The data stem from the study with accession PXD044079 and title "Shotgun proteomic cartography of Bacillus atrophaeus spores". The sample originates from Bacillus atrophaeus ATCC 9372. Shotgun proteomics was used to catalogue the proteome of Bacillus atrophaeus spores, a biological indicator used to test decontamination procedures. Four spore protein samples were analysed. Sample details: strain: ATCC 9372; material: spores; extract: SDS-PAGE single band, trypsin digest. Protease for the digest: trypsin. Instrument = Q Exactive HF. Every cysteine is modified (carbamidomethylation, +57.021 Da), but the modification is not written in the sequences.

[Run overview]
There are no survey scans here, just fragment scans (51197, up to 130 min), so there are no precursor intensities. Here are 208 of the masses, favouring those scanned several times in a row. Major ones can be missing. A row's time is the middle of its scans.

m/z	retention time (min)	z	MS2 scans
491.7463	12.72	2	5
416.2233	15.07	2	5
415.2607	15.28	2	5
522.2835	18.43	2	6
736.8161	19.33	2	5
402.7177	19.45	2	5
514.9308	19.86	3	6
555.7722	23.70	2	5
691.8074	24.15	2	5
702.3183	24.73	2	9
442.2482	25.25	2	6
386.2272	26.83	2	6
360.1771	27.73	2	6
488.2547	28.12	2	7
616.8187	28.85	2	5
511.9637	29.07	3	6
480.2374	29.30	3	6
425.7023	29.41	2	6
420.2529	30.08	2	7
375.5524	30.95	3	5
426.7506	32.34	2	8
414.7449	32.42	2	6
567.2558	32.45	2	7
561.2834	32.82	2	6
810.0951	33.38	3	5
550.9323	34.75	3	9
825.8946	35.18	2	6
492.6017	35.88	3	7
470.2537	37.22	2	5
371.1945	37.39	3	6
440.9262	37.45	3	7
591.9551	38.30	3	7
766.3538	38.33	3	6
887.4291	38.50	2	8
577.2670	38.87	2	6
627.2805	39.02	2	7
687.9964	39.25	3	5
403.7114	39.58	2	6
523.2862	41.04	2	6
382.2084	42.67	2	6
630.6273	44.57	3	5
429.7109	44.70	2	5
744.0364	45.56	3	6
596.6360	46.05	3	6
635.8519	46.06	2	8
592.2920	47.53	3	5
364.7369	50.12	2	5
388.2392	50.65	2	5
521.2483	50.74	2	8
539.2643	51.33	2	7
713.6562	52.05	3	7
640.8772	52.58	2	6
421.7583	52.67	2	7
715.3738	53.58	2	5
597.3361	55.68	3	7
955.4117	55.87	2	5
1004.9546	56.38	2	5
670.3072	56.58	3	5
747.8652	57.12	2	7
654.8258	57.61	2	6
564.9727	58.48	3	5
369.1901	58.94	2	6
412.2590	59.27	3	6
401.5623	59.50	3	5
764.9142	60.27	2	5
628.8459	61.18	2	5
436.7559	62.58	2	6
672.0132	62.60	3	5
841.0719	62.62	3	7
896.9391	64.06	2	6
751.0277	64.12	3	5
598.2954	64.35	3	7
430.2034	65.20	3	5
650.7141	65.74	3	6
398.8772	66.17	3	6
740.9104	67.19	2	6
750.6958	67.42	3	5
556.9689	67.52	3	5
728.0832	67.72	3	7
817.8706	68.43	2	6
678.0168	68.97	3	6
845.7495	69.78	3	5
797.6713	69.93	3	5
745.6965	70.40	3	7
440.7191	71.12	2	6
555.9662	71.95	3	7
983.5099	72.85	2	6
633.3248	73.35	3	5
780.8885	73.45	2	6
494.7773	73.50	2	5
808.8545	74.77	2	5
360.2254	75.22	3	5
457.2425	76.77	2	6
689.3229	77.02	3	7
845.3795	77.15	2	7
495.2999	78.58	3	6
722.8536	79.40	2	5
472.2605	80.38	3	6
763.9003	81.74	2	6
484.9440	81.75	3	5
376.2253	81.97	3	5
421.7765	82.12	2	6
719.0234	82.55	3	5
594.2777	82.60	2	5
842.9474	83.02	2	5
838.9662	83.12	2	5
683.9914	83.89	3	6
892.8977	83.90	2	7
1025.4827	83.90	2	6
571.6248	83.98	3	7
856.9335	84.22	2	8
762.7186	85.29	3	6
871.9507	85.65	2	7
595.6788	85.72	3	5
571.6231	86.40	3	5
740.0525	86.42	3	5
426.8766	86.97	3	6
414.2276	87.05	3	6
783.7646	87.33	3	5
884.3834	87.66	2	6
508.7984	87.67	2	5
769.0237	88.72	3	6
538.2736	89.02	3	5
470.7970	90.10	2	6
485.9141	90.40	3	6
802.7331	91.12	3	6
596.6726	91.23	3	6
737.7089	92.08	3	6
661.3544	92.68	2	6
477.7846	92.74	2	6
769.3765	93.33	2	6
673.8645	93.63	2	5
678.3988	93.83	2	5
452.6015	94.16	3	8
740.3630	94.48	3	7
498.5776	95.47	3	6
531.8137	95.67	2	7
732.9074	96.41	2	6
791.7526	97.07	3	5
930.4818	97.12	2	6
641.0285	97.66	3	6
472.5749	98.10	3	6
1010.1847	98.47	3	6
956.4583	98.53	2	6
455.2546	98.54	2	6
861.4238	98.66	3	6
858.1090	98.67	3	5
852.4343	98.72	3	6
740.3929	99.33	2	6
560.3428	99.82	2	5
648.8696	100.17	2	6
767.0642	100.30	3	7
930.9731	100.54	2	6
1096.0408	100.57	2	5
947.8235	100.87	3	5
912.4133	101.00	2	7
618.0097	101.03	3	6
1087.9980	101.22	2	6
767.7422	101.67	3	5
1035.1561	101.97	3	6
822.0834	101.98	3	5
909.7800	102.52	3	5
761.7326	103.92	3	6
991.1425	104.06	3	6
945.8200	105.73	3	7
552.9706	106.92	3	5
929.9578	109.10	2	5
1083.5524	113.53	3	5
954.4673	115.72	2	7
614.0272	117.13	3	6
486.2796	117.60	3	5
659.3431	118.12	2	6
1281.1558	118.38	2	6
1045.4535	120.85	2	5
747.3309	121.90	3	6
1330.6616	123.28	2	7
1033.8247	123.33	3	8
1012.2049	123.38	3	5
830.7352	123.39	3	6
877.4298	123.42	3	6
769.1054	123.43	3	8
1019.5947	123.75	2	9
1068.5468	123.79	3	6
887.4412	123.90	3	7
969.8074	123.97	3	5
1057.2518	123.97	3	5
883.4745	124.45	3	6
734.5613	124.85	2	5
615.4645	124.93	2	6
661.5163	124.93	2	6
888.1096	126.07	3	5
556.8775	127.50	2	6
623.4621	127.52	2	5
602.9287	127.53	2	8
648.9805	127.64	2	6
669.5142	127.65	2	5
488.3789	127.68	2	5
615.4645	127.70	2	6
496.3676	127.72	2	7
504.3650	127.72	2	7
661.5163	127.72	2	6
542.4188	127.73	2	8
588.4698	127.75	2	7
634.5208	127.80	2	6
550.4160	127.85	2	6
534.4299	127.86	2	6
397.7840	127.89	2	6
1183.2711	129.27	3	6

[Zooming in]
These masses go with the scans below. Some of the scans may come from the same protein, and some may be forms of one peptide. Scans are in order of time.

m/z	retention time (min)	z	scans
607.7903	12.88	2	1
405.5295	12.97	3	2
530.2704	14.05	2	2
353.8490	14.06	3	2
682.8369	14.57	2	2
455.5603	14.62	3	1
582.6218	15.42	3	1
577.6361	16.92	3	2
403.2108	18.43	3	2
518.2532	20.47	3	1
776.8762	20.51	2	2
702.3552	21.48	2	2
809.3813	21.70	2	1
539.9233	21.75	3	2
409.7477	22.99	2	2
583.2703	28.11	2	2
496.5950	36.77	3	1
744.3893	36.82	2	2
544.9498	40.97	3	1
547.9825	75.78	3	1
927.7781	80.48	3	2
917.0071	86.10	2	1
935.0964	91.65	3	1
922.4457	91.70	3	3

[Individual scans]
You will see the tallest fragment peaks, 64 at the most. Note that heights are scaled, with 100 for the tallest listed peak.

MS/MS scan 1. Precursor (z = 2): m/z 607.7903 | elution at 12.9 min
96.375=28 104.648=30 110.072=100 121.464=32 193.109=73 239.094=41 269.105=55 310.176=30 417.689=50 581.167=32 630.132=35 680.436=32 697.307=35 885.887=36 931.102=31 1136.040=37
Peak labels:
310.176,y2 +YK
269.105,b2 +HM
697.307,b7
417.689,b8^2 +H
110.072,immonium H
Leading candidate: HMQGSGVHAYK
Match probability: 90%
From: Catalase (BATR1942_17275, A0ABM5M2Q5)

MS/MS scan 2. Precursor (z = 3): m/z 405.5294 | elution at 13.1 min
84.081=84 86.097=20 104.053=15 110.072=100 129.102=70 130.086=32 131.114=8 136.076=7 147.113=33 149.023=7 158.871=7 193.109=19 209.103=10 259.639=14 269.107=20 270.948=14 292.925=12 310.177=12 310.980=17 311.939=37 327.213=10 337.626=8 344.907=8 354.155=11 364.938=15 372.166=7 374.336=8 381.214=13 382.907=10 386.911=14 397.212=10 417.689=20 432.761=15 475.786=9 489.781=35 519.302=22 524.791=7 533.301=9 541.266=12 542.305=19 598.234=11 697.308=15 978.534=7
The same neutral mass as scan 1, at another charge and at about the same time. Recurring here: that scan's b2, b7, b8^2 and y2.
Peak labels:
147.113,y1 +K
310.177,y2 +Y
381.214,y3 +A
259.639,y4^2 +H
269.107,b2 +HM
598.234,b6
697.308,b7 +V
417.689,b8^2 +H
129.102,y1-18
130.086,y1-17
372.166,HAY internal
84.081,immonium K-17
104.053,immonium M
110.072,immonium H
136.076,immonium Y
Leading candidate: HMQGSGVHAYK
Match probability: 99%
From: Catalase (BATR1942_17275, A0ABM5M2Q5)

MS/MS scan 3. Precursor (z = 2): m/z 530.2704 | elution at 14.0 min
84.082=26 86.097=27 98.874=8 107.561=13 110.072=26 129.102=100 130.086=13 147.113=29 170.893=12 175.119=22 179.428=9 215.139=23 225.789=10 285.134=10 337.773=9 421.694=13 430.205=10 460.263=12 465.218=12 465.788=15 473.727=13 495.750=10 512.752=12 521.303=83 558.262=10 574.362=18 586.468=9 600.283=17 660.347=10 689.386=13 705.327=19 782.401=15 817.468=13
Peak labels:
175.119,y1 +R
460.263,y3 +RE
430.205,y6^2 +HFD
473.727,y7^2 +S
600.283,b5
558.262,y4-17
705.327,y5-17
421.694,y6-17^2
465.218,y7-17^2
86.097,immonium L/I
110.072,immonium H
Leading candidate: ISHFDRER
Match probability: 95%
From: Catalase (BATR1942_17275, A0ABM5M2Q5)

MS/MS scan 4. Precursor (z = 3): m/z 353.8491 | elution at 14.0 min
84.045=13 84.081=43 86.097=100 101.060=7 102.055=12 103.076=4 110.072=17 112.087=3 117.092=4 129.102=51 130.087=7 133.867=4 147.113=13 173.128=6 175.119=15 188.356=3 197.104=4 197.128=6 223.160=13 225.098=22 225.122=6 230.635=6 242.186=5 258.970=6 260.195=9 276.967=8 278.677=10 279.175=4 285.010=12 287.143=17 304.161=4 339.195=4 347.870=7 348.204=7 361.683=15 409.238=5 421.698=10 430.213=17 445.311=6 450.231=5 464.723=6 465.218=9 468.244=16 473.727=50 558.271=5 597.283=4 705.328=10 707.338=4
The same neutral mass as scan 3, in a different charge state and at about the same time. Recurring here: scan 3's y1, y6^2 and y7^2.
Peak labels:
175.119,y1 +R
304.161,y2 +E
230.635,y3^2 +R
361.683,y5^2 +FD
430.213,y6^2 +H
287.143,y6^3
473.727,y7^2 +S
705.328,y5-17
421.698,y6-17^2
464.723,y7-18^2
465.218,y7-17^2
173.128,a2
197.104,SH-28 internal
225.098,SH internal
84.045,immonium E-18
86.097,immonium L/I
102.055,immonium E
110.072,immonium H
112.087,immonium R-17
Leading candidate: ISHFDRER
Match probability: 99%
From: Catalase (BATR1942_17275, A0ABM5M2Q5)

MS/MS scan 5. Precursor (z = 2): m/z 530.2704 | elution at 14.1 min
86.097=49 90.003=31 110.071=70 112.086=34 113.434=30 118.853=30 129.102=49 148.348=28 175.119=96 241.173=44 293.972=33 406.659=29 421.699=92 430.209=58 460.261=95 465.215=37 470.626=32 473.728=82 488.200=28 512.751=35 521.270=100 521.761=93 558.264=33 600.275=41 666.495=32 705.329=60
Same precursor as scan 3 and at about the same time. The peaks in common include that scan's b5, y1, y3, y6^2 and y7^2.
Peak labels:
175.119,y1 +R
460.261,y3 +RE
430.209,y6^2 +HFD
473.728,y7^2 +S
600.275,b5
558.264,y4-17
705.329,y5-17
421.699,y6-17^2
465.215,y7-17^2
521.270,precursor-18^2
521.761,precursor-17^2
86.097,immonium L/I
110.071,immonium H
112.086,immonium R-17
Leading candidate: ISHFDRER
Match probability: 98%
From: Catalase (BATR1942_17275, A0ABM5M2Q5)

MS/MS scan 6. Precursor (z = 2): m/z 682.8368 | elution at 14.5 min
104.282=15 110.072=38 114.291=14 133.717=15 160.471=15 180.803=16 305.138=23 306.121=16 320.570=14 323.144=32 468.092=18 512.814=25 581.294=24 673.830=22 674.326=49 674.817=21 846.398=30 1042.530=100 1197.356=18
Peak labels:
846.398,y7
1042.530,y9 +PV
323.144,b3 +QGH
581.294,y10-18^2
305.138,b3-18
306.121,b3-17
673.830,precursor-18^2
674.326,precursor-17^2
110.072,immonium H
Leading candidate: QGHPVTDNQNVR
Match probability: 60%
From: Catalase (BATR1942_17275, A0ABM5M2Q5), if the peptide is right

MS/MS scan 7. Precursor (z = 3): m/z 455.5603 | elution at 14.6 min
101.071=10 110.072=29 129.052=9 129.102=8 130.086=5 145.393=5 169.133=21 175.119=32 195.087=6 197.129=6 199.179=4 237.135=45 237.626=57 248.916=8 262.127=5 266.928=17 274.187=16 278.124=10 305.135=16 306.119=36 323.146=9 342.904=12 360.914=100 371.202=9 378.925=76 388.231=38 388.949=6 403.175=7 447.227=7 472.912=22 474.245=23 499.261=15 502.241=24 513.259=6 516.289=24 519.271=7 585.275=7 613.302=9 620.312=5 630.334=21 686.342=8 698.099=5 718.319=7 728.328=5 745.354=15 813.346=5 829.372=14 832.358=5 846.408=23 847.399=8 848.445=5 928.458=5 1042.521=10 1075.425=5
Peak labels:
175.119,y1 +R
274.187,y2 +V
388.231,y3 +N
516.289,y4 +Q
630.334,y5 +N
745.354,y6 +D
846.408,y7 +T
1042.521,y9 +PV
323.146,b3 +QGH
519.271,b5 +PV
620.312,b6 +T
371.202,y3-17
499.261,y4-17
613.302,y5-17
728.328,y6-17
829.372,y7-17
928.458,y8-17
513.259,y9-17^2
305.135,b3-18
306.119,b3-17
403.175,b4-17
502.241,b5-17
718.319,b7-17
832.358,b8-17
101.071,a1
169.133,PV-28 internal
195.087,GH internal
197.129,PV internal
110.072,immonium H
Leading candidate: QGHPVTDNQNVR
Match probability: 99%
From: Catalase (BATR1942_17275, A0ABM5M2Q5)

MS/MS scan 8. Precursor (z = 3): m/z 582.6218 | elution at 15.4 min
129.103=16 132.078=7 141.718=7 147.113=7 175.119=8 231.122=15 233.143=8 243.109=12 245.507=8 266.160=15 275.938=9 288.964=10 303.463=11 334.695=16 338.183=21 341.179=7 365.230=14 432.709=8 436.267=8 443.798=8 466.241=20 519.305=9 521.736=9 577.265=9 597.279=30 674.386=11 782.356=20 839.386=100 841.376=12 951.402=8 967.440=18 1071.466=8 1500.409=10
Peak labels:
175.119,y1 +R
338.183,y2 +Y
466.241,y3 +Q
597.279,y4 +M
782.356,y6 +GQ
839.386,y7 +G
967.440,y8 +Q
266.160,b2 +KH
365.230,b3 +V
436.267,b4 +A
519.305,b5-18
243.109,NQ internal
Leading candidate: KHVATNQQGGQMQYR
Match probability: 99%
From: Catalase (BATR1942_17275, A0ABM5M2Q5)

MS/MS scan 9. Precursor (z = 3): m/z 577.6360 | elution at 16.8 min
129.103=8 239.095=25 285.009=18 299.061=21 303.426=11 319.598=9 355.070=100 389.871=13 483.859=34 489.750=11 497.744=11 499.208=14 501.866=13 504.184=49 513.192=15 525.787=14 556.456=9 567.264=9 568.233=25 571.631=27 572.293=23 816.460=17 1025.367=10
Peak labels:
816.460,y7
525.787,y9^2 +PH
571.631,precursor-18^3
Leading candidate: QAKDHTPHVEGDLKR
Match probability: 60%
From: Catalase (BATR1942_17275, A0ABM5M2Q5), if the peptide is right

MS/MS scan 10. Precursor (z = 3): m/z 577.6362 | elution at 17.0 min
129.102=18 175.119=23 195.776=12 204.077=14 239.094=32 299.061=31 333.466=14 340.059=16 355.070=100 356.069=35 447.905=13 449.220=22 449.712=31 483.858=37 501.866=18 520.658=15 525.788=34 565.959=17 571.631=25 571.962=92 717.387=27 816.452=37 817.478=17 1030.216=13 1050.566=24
Peak labels:
175.119,y1 +R
717.387,y6
816.452,y7 +V
1050.566,y9 +PH
525.788,y9^2
449.220,b8-18^2
449.712,b8-17^2
571.631,precursor-18^3
571.962,precursor-17^3
Leading candidate: QAKDHTPHVEGDLKR
Match probability: 90%
From: Catalase (BATR1942_17275, A0ABM5M2Q5)

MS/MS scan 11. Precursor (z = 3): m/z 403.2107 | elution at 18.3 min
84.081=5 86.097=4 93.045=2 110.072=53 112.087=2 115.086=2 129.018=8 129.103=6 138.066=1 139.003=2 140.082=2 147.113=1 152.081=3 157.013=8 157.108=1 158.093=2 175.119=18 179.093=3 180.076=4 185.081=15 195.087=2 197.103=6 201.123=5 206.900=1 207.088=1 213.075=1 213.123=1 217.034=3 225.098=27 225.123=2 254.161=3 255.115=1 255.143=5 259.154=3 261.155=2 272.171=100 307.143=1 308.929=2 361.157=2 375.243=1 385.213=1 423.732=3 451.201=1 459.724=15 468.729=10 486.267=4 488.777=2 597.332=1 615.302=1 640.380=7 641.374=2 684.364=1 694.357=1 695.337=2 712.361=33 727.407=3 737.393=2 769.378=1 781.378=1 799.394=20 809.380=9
Peak labels:
175.119,y1 +R
272.171,y2 +P
225.098,b2 +HS
468.729,b8^2
157.108,y1-18
158.093,y1-17
254.161,y2-18
255.143,y2-17
207.088,b2-18
459.724,b8-18^2
197.103,a2
486.267,TLRD internal
597.332,PETLR internal
712.361,PETLRD internal
86.097,immonium L/I
110.072,immonium H
112.087,immonium R-17
Leading candidate: HSPETLRDPR
Match probability: 90%
From: Catalase (BATR1942_17275, A0ABM5M2Q5)

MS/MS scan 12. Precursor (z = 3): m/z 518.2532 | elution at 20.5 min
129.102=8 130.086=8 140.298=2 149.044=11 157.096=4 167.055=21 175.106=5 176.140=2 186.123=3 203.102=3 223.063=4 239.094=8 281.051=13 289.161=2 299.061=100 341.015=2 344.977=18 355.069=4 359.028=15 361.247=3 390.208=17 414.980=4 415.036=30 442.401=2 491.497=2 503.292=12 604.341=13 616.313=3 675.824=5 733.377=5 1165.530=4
Peak labels:
289.161,y2 +NR
390.208,y3 +T
503.292,y4 +L
604.341,y5 +T
733.377,y6 +E
1165.530,y10
675.824,y12^2 +GK
203.102,b2 +TT
175.106,a2
Leading candidate: TTGKSESEETLTNR
Match probability: 99%
From: Catalase (BATR1942_17275, A0ABM5M2Q5)

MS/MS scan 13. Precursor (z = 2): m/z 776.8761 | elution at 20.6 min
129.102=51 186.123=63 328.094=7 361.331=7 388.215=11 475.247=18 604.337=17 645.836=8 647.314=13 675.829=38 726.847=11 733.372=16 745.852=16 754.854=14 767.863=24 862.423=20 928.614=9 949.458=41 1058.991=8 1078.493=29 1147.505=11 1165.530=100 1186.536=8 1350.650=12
The same neutral mass as scan 12, in a different charge state and at about the same time. Shared peaks include that scan's y5, y6, y10 and y12^2.
Peak labels:
604.337,y5
733.372,y6 +E
862.423,y7 +E
949.458,y8 +S
1078.493,y9 +E
1165.530,y10 +S
647.314,y11^2 +K
1350.650,y12 +G
675.829,y12^2
388.215,b4
475.247,b5 +S
1147.505,y10-18
767.863,precursor-18^2
186.123,GK internal
Leading candidate: TTGKSESEETLTNR
Match probability: 99%
From: Catalase (BATR1942_17275, A0ABM5M2Q5)

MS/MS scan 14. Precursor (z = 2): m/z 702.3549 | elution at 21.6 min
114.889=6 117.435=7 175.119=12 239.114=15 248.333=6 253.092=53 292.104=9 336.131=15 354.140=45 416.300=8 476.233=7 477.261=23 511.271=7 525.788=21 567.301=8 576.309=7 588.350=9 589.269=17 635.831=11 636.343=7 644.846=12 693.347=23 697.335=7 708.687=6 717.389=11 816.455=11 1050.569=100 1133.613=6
Relative to scan 10, the neutral mass is about 327.19 Da lighter. The peaks in common include scan 10's y1, y6, y7, y9 and y9^2.
Peak labels:
175.119,y1 +R
416.300,y3 +LK
588.350,y5 +GD
717.389,y6 +E
816.455,y7 +V
477.261,y8^2 +H
1050.569,y9 +P
525.788,y9^2
576.309,y10^2 +T
644.846,y11^2 +H
253.092,b2 +DH
354.140,b3 +T
1133.613,y10-18
567.301,y10-18^2
635.831,y11-18^2
336.131,b3-18
693.347,precursor-18^2
239.114,HT internal
Leading candidate: DHTPHVEGDLKR
Match probability: 99%
From: Catalase (BATR1942_17275, A0ABM5M2Q5)

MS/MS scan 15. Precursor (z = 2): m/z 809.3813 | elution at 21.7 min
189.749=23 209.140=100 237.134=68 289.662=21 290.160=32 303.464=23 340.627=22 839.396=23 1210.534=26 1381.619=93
Peak labels:
839.396,y7
1381.619,y12
237.134,b2 +HV
290.160,b3-18
209.140,a2
Leading candidate: HVATNQQGGQMQYR
Match probability: 60%
From: Catalase (BATR1942_17275, A0ABM5M2Q5), if the peptide is right

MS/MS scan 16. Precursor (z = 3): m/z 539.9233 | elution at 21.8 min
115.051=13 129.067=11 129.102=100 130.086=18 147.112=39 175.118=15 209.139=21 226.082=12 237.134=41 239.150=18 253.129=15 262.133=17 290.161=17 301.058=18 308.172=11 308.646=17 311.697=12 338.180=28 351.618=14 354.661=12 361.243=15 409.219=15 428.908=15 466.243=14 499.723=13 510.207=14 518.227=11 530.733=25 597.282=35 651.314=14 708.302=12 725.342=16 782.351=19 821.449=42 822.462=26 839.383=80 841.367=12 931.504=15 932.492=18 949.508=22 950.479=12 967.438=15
Relative to scan 8, the neutral mass is about 128.10 Da lighter. Shared peaks include that scan's y1, y2, y3, y4, y6, y7 and y8. Moved by the same mass: that scan's b3 to 237.134 (b2 here), b4 to 308.172 (b3 here).
Peak labels:
175.118,y1 +R
338.180,y2 +Y
466.243,y3 +Q
597.282,y4 +M
725.342,y5 +Q
782.351,y6 +G
839.383,y7 +G
967.438,y8 +Q
237.134,b2 +HV
308.172,b3 +A
409.219,b4 +T
262.133,b5^2 +N
651.314,b6 +Q
708.302,y5-17
354.661,y5-17^2
290.161,b3-18
253.129,b5-18^2
209.139,a2
115.051,GG internal
Leading candidate: HVATNQQGGQMQYR
Match probability: 99%
From: Catalase (BATR1942_17275, A0ABM5M2Q5)

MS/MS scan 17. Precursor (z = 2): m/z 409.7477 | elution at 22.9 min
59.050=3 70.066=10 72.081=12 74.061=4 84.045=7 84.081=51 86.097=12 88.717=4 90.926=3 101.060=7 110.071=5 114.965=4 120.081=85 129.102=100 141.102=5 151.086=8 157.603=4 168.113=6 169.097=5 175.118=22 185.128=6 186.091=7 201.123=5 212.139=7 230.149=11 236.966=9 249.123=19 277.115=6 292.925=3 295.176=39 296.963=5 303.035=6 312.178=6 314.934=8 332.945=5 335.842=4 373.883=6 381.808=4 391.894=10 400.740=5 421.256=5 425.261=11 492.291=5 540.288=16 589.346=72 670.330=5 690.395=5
Peak labels:
175.118,y1 +R
421.256,y3 +FV
492.291,y4 +A
589.346,y5 +P
295.176,y5^2
690.395,y6 +T
230.149,b2 +KT
212.139,b2-18
400.740,precursor-18^2
141.102,PA-28 internal
169.097,PA internal
70.066,immonium P
72.081,immonium V
74.061,immonium T
84.081,immonium K-17
120.081,immonium F
Leading candidate: KTPAFVR
Match probability: 99%
From: Catalase (BATR1942_17275, A0ABM5M2Q5)

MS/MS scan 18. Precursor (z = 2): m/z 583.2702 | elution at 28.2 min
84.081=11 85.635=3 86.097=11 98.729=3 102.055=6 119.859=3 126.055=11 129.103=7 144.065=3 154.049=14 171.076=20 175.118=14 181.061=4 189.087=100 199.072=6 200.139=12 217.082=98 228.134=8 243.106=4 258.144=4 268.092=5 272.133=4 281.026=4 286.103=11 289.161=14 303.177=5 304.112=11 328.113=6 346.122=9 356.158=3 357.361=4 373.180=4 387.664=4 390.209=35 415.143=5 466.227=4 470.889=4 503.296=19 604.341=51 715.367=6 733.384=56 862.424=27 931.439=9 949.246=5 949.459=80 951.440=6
Against scan 13, this peptide measures about 387.21 Da lighter. Shared peaks include that scan's y5, y6, y7 and y8.
Peak labels:
175.118,y1 +R
289.161,y2 +N
390.209,y3 +T
503.296,y4 +L
604.341,y5 +T
733.384,y6 +E
862.424,y7 +E
949.459,y8 +S
217.082,b2 +SE
304.112,b3 +S
272.133,y2-17
373.180,y3-17
715.367,y6-18
931.439,y8-18
466.227,y8-18^2
199.072,b2-18
286.103,b3-18
415.143,b4-18
189.087,a2
328.113,ESE-18 internal
346.122,ESE internal
86.097,immonium L/I
102.055,immonium E
Leading candidate: SESEETLTNR
Match probability: 99%
From: Catalase (BATR1942_17275, A0ABM5M2Q5)

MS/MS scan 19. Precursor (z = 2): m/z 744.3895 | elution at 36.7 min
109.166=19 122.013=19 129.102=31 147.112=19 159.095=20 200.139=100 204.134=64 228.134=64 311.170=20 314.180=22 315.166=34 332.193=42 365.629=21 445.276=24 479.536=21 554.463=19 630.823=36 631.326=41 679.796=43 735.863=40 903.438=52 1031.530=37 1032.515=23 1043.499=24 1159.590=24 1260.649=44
Peak labels:
147.112,y1 +K
204.134,y2 +G
332.193,y3 +Q
445.276,y4 +I
903.438,y8
1031.530,y9 +K
1159.590,y10 +Q
1260.649,y11 +T
630.823,y11^2
228.134,b2 +NL
1043.499,b9
129.102,y1-18
314.180,y3-18
315.166,y3-17
311.170,b3-18
200.139,a2
631.326,y11^2 isotope
Leading candidate: NLTQKEAEEIQGK
Match probability: 99%
From: Catalase (BATR1942_17275, A0ABM5M2Q5)

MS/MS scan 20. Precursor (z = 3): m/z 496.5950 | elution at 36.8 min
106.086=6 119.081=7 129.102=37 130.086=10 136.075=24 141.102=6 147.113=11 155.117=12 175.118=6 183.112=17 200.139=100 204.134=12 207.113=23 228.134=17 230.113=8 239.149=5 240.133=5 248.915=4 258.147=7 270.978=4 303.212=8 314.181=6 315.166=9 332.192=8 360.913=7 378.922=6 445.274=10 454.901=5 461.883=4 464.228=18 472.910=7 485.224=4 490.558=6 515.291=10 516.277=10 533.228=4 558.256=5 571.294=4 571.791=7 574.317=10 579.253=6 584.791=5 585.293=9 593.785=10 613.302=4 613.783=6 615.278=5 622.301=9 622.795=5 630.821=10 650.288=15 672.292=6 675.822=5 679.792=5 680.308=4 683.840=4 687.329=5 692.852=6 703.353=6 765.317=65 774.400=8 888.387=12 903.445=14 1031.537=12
Same neutral mass as scan 19, at another charge and at about the same time. The peaks in common include scan 19's b2, y1, y2, y3, y4, y8, y9 and y11^2.
Peak labels:
147.113,y1 +K
204.134,y2 +G
332.192,y3 +Q
445.274,y4 +I
574.317,y5 +E
703.353,y6 +E
774.400,y7 +A
903.445,y8 +E
1031.537,y9 +K
516.277,y9^2
630.821,y11^2 +TQ
228.134,b2 +NL
129.102,y1-18
130.086,y1-17
314.181,y3-18
315.166,y3-17
571.294,y10-18^2
571.791,y10-17^2
622.301,y11-17^2
200.139,a2
Leading candidate: NLTQKEAEEIQGK
Match probability: 99%
From: Catalase (BATR1942_17275, A0ABM5M2Q5)
Probable co-eluting peptide: NIDADTGMR, charge 2, m/z 496.73; its peaks: y1 175.118, y4 464.228, y5 579.253, y6 650.288, y7 765.317

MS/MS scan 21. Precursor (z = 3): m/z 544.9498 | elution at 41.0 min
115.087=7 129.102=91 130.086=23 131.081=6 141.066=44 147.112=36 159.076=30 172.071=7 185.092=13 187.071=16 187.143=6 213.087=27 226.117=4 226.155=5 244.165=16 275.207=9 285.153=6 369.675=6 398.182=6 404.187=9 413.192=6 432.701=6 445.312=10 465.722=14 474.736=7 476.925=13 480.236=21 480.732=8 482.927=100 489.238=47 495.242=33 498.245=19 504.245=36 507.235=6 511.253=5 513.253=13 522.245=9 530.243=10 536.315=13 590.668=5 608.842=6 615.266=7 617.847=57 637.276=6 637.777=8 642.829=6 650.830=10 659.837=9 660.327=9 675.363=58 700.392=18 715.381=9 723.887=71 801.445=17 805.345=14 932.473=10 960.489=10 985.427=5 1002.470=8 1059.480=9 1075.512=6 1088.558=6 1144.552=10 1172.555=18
Peak labels:
147.112,y1 +K
275.207,y2 +K
445.312,y4 +GL
536.315,y10^2
617.847,y11^2 +Y
675.363,y12^2 +D
723.887,y13^2 +P
482.927,y13^3
187.071,b2 +AD
1059.480,b10
530.243,b10^2
129.102,y1-18
130.086,y1-17
608.842,y11-18^2
159.076,a2
Leading candidate: ADPDYGNRVAEGLKK
Match probability: 99%
From: Catalase (BATR1942_17275, A0ABM5M2Q5)

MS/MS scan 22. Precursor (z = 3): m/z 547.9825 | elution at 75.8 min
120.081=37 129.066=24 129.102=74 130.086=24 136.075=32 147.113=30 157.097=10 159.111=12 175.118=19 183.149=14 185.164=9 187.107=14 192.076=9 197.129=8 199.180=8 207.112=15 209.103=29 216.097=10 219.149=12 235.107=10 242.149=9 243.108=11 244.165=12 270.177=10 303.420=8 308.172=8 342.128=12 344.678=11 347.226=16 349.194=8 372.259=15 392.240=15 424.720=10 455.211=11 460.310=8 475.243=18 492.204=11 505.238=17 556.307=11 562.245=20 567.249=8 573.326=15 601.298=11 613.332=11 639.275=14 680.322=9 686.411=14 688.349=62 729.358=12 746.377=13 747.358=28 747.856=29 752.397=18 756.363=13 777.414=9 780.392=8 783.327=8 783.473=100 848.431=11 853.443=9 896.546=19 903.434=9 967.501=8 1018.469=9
Peak labels:
147.113,y1 +K
372.259,y3 +PK
573.326,y5 +NS
686.411,y6 +I
783.473,y7 +P
392.240,y7^2
896.546,y8 +L
157.097,b2 +VG
505.238,b5 +ANY
746.377,b7 +LQ
130.086,y1-17
556.307,y5-17
601.298,b6-17
729.358,b7-17
129.102,a2
243.108,GAN internal
136.075,immonium Y
Leading candidate: VGANYLQLPINSPKK
Match probability: 99%
From: Catalase (BATR1942_17275, A0ABM5M2Q5)
Probable co-eluting peptide: AYEQFVSQPDELSK, charge 3, m/z 547.60; its peaks: b2 235.107, y3 347.226, b4 492.204, b5 639.275, y6 688.349, y8 903.434

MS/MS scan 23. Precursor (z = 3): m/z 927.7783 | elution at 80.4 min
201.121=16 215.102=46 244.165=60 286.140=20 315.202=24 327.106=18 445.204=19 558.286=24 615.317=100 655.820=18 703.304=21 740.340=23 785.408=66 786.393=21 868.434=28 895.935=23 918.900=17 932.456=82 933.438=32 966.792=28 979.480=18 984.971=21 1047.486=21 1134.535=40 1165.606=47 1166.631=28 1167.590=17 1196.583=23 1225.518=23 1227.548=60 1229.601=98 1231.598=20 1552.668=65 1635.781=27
Peak labels:
244.165,y2 +PK
315.202,y3 +A
558.286,y5 +NE
785.408,y8 +GGL
932.456,y9 +M[+15.9949]
1229.601,y12 +PSI
615.317,y12^2
1635.781,y15 +NYE
984.971,y18^2 +PHV
1134.535,y21^2 +GQN
1227.548,y23^2 +GE
215.102,b2 +VD
1047.486,b10
201.121,SI internal
286.140,DIG internal
740.340,PHVNYE internal
Leading candidate: VDIGEGQNPHVNYEPSIM[+15.9949]GGLNEAPK
Match probability: 90%
From: Catalase (BATR1942_17275, A0ABM5M2Q5)

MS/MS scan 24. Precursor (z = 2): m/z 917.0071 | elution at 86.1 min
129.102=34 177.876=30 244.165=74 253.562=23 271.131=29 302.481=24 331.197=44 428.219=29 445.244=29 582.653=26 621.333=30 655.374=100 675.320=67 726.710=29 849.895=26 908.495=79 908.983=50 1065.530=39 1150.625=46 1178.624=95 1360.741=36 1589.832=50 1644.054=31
Peak labels:
244.165,y2 +PK
331.197,y3 +S
655.374,y6 +PIN
1178.624,b10
1589.832,b14
129.102,y1-18
1150.625,a10
908.495,precursor-17^2
Leading candidate: YRVGANYLQLPINSPK
Match probability: 90%
From: Catalase (BATR1942_17275, A0ABM5M2Q5)

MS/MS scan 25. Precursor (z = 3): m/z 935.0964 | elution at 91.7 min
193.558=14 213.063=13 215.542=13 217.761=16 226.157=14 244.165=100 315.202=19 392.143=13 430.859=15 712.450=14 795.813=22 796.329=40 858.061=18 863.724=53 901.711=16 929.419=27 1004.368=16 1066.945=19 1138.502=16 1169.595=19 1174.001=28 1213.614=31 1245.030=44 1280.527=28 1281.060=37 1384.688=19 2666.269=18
Peak labels:
244.165,y2 +PK
315.202,y3 +A
1213.614,y12
795.813,b14^2
1066.945,b20^2
1245.030,b23^2 +LNE
1280.527,b12-18
929.419,precursor-17^3
Leading candidate: VDIGEGQNPHVNYEPSIMGGLNEAPK and a calcium ion in place of two protons (+37.947 Da), position not fixed by the fragments
Match probability: 40%
From: Catalase (BATR1942_17275, A0ABM5M2Q5), if the peptide is right

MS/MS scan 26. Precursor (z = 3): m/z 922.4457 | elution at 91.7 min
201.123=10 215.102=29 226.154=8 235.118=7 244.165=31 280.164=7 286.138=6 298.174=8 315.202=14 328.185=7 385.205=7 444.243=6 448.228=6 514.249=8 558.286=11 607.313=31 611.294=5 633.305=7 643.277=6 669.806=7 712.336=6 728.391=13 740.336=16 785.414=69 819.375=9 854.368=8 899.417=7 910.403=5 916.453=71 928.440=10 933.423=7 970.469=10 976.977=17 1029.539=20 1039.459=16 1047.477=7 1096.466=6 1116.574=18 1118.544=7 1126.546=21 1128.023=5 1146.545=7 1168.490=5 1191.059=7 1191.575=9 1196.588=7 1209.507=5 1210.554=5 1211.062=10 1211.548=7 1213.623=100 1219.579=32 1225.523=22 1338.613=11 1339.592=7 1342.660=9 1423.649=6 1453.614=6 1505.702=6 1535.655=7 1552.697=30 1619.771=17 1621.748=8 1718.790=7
Relative to scan 23, this peptide measures about 16.00 Da lighter. The peaks in common include that scan's b2, b10, y2, y3, y5 and y8. Moved by the same mass, divided by the ion's charge: scan 23's y9 to 916.453, y12 to 1213.623, y12^2 to 607.313, y15 to 1619.771, y18^2 to 976.977.
Peak labels:
244.165,y2 +PK
315.202,y3 +A
444.243,y4 +E
558.286,y5 +N
728.391,y7 +GL
785.414,y8 +G
916.453,y9 +M
1029.539,y10 +I
1116.574,y11 +S
1213.623,y12 +P
607.313,y12^2
1342.660,y13 +E
1619.771,y15 +NY
928.440,y17^2 +HV
976.977,y18^2 +P
1126.546,y21^2 +GQN
1191.059,y22^2 +E
1219.579,y23^2 +G
215.102,b2 +VD
328.185,b3 +I
385.205,b4 +G
514.249,b5 +E
1047.477,b10
1146.545,b11 +V
1423.649,b13 +NY
712.336,b13^2
1552.697,b14 +E
226.154,y2-18
298.174,y3-17
899.417,y9-17
1196.588,y12-17
1210.554,y23-18^2
1211.062,y23-17^2
1535.655,b14-17
1718.790,b16-18
1039.459,b20-17^2
201.123,SI internal
235.118,PH internal
286.138,DIG internal
448.228,NPHV internal
611.294,PHVNY internal
740.336,PHVNYE internal
Leading candidate: VDIGEGQNPHVNYEPSIMGGLNEAPK
Match probability: 99%
From: Catalase (BATR1942_17275, A0ABM5M2Q5)

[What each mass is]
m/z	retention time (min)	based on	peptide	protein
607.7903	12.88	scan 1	HMQGSGVHAYK	Catalase (A0ABM5M2Q5)
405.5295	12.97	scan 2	HMQGSGVHAYK	Catalase (A0ABM5M2Q5)
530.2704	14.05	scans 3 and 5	ISHFDRER	Catalase (A0ABM5M2Q5)
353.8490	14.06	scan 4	ISHFDRER	Catalase (A0ABM5M2Q5)
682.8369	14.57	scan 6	QGHPVTDNQNVR (uncertain)	Catalase (A0ABM5M2Q5), if the peptide is right
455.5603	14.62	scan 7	QGHPVTDNQNVR	Catalase (A0ABM5M2Q5)
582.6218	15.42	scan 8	KHVATNQQGGQMQYR	Catalase (A0ABM5M2Q5)
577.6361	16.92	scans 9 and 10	QAKDHTPHVEGDLKR	Catalase (A0ABM5M2Q5)
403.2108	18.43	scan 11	HSPETLRDPR	Catalase (A0ABM5M2Q5)
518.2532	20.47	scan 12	TTGKSESEETLTNR	Catalase (A0ABM5M2Q5)
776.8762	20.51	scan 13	TTGKSESEETLTNR	Catalase (A0ABM5M2Q5)
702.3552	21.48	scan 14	DHTPHVEGDLKR	Catalase (A0ABM5M2Q5)
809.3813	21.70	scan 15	HVATNQQGGQMQYR (uncertain)	Catalase (A0ABM5M2Q5), if the peptide is right
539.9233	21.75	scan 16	HVATNQQGGQMQYR	Catalase (A0ABM5M2Q5)
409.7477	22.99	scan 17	KTPAFVR	Catalase (A0ABM5M2Q5)
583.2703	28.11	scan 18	SESEETLTNR	Catalase (A0ABM5M2Q5)
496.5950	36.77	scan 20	NLTQKEAEEIQGK	Catalase (A0ABM5M2Q5)
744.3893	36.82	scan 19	NLTQKEAEEIQGK	Catalase (A0ABM5M2Q5)
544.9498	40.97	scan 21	ADPDYGNRVAEGLKK	Catalase (A0ABM5M2Q5)
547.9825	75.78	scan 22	VGANYLQLPINSPKK	Catalase (A0ABM5M2Q5)
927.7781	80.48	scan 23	VDIGEGQNPHVNYEPSIM[+15.9949]GGLNEAPK	Catalase (A0ABM5M2Q5)
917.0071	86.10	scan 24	YRVGANYLQLPINSPK	Catalase (A0ABM5M2Q5)
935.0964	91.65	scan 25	VDIGEGQNPHVNYEPSIMGGLNEAPK, carrying a calcium ion in place of two protons (+37.947 Da) at an undetermined site (only a guess)	Catalase (A0ABM5M2Q5), if the peptide is right
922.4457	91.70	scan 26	VDIGEGQNPHVNYEPSIMGGLNEAPK	Catalase (A0ABM5M2Q5)

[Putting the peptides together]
- Scans 1, 2, 3, 4, 5, 7, 8, 10, 11, 12, 13, 14, 16, 17, 18, 19, 20, 21, 22, 23, 24 and 26: 16 peptides of Catalase (BATR1942_17275, A0ABM5M2Q5). These scans cover residues 25-50, 69-76, 119-125, 134-143, 224-234, 257-269, 377-448 and 501-515 of its 547 residues. Scans 6, 9, 15 and 25 may belong here too.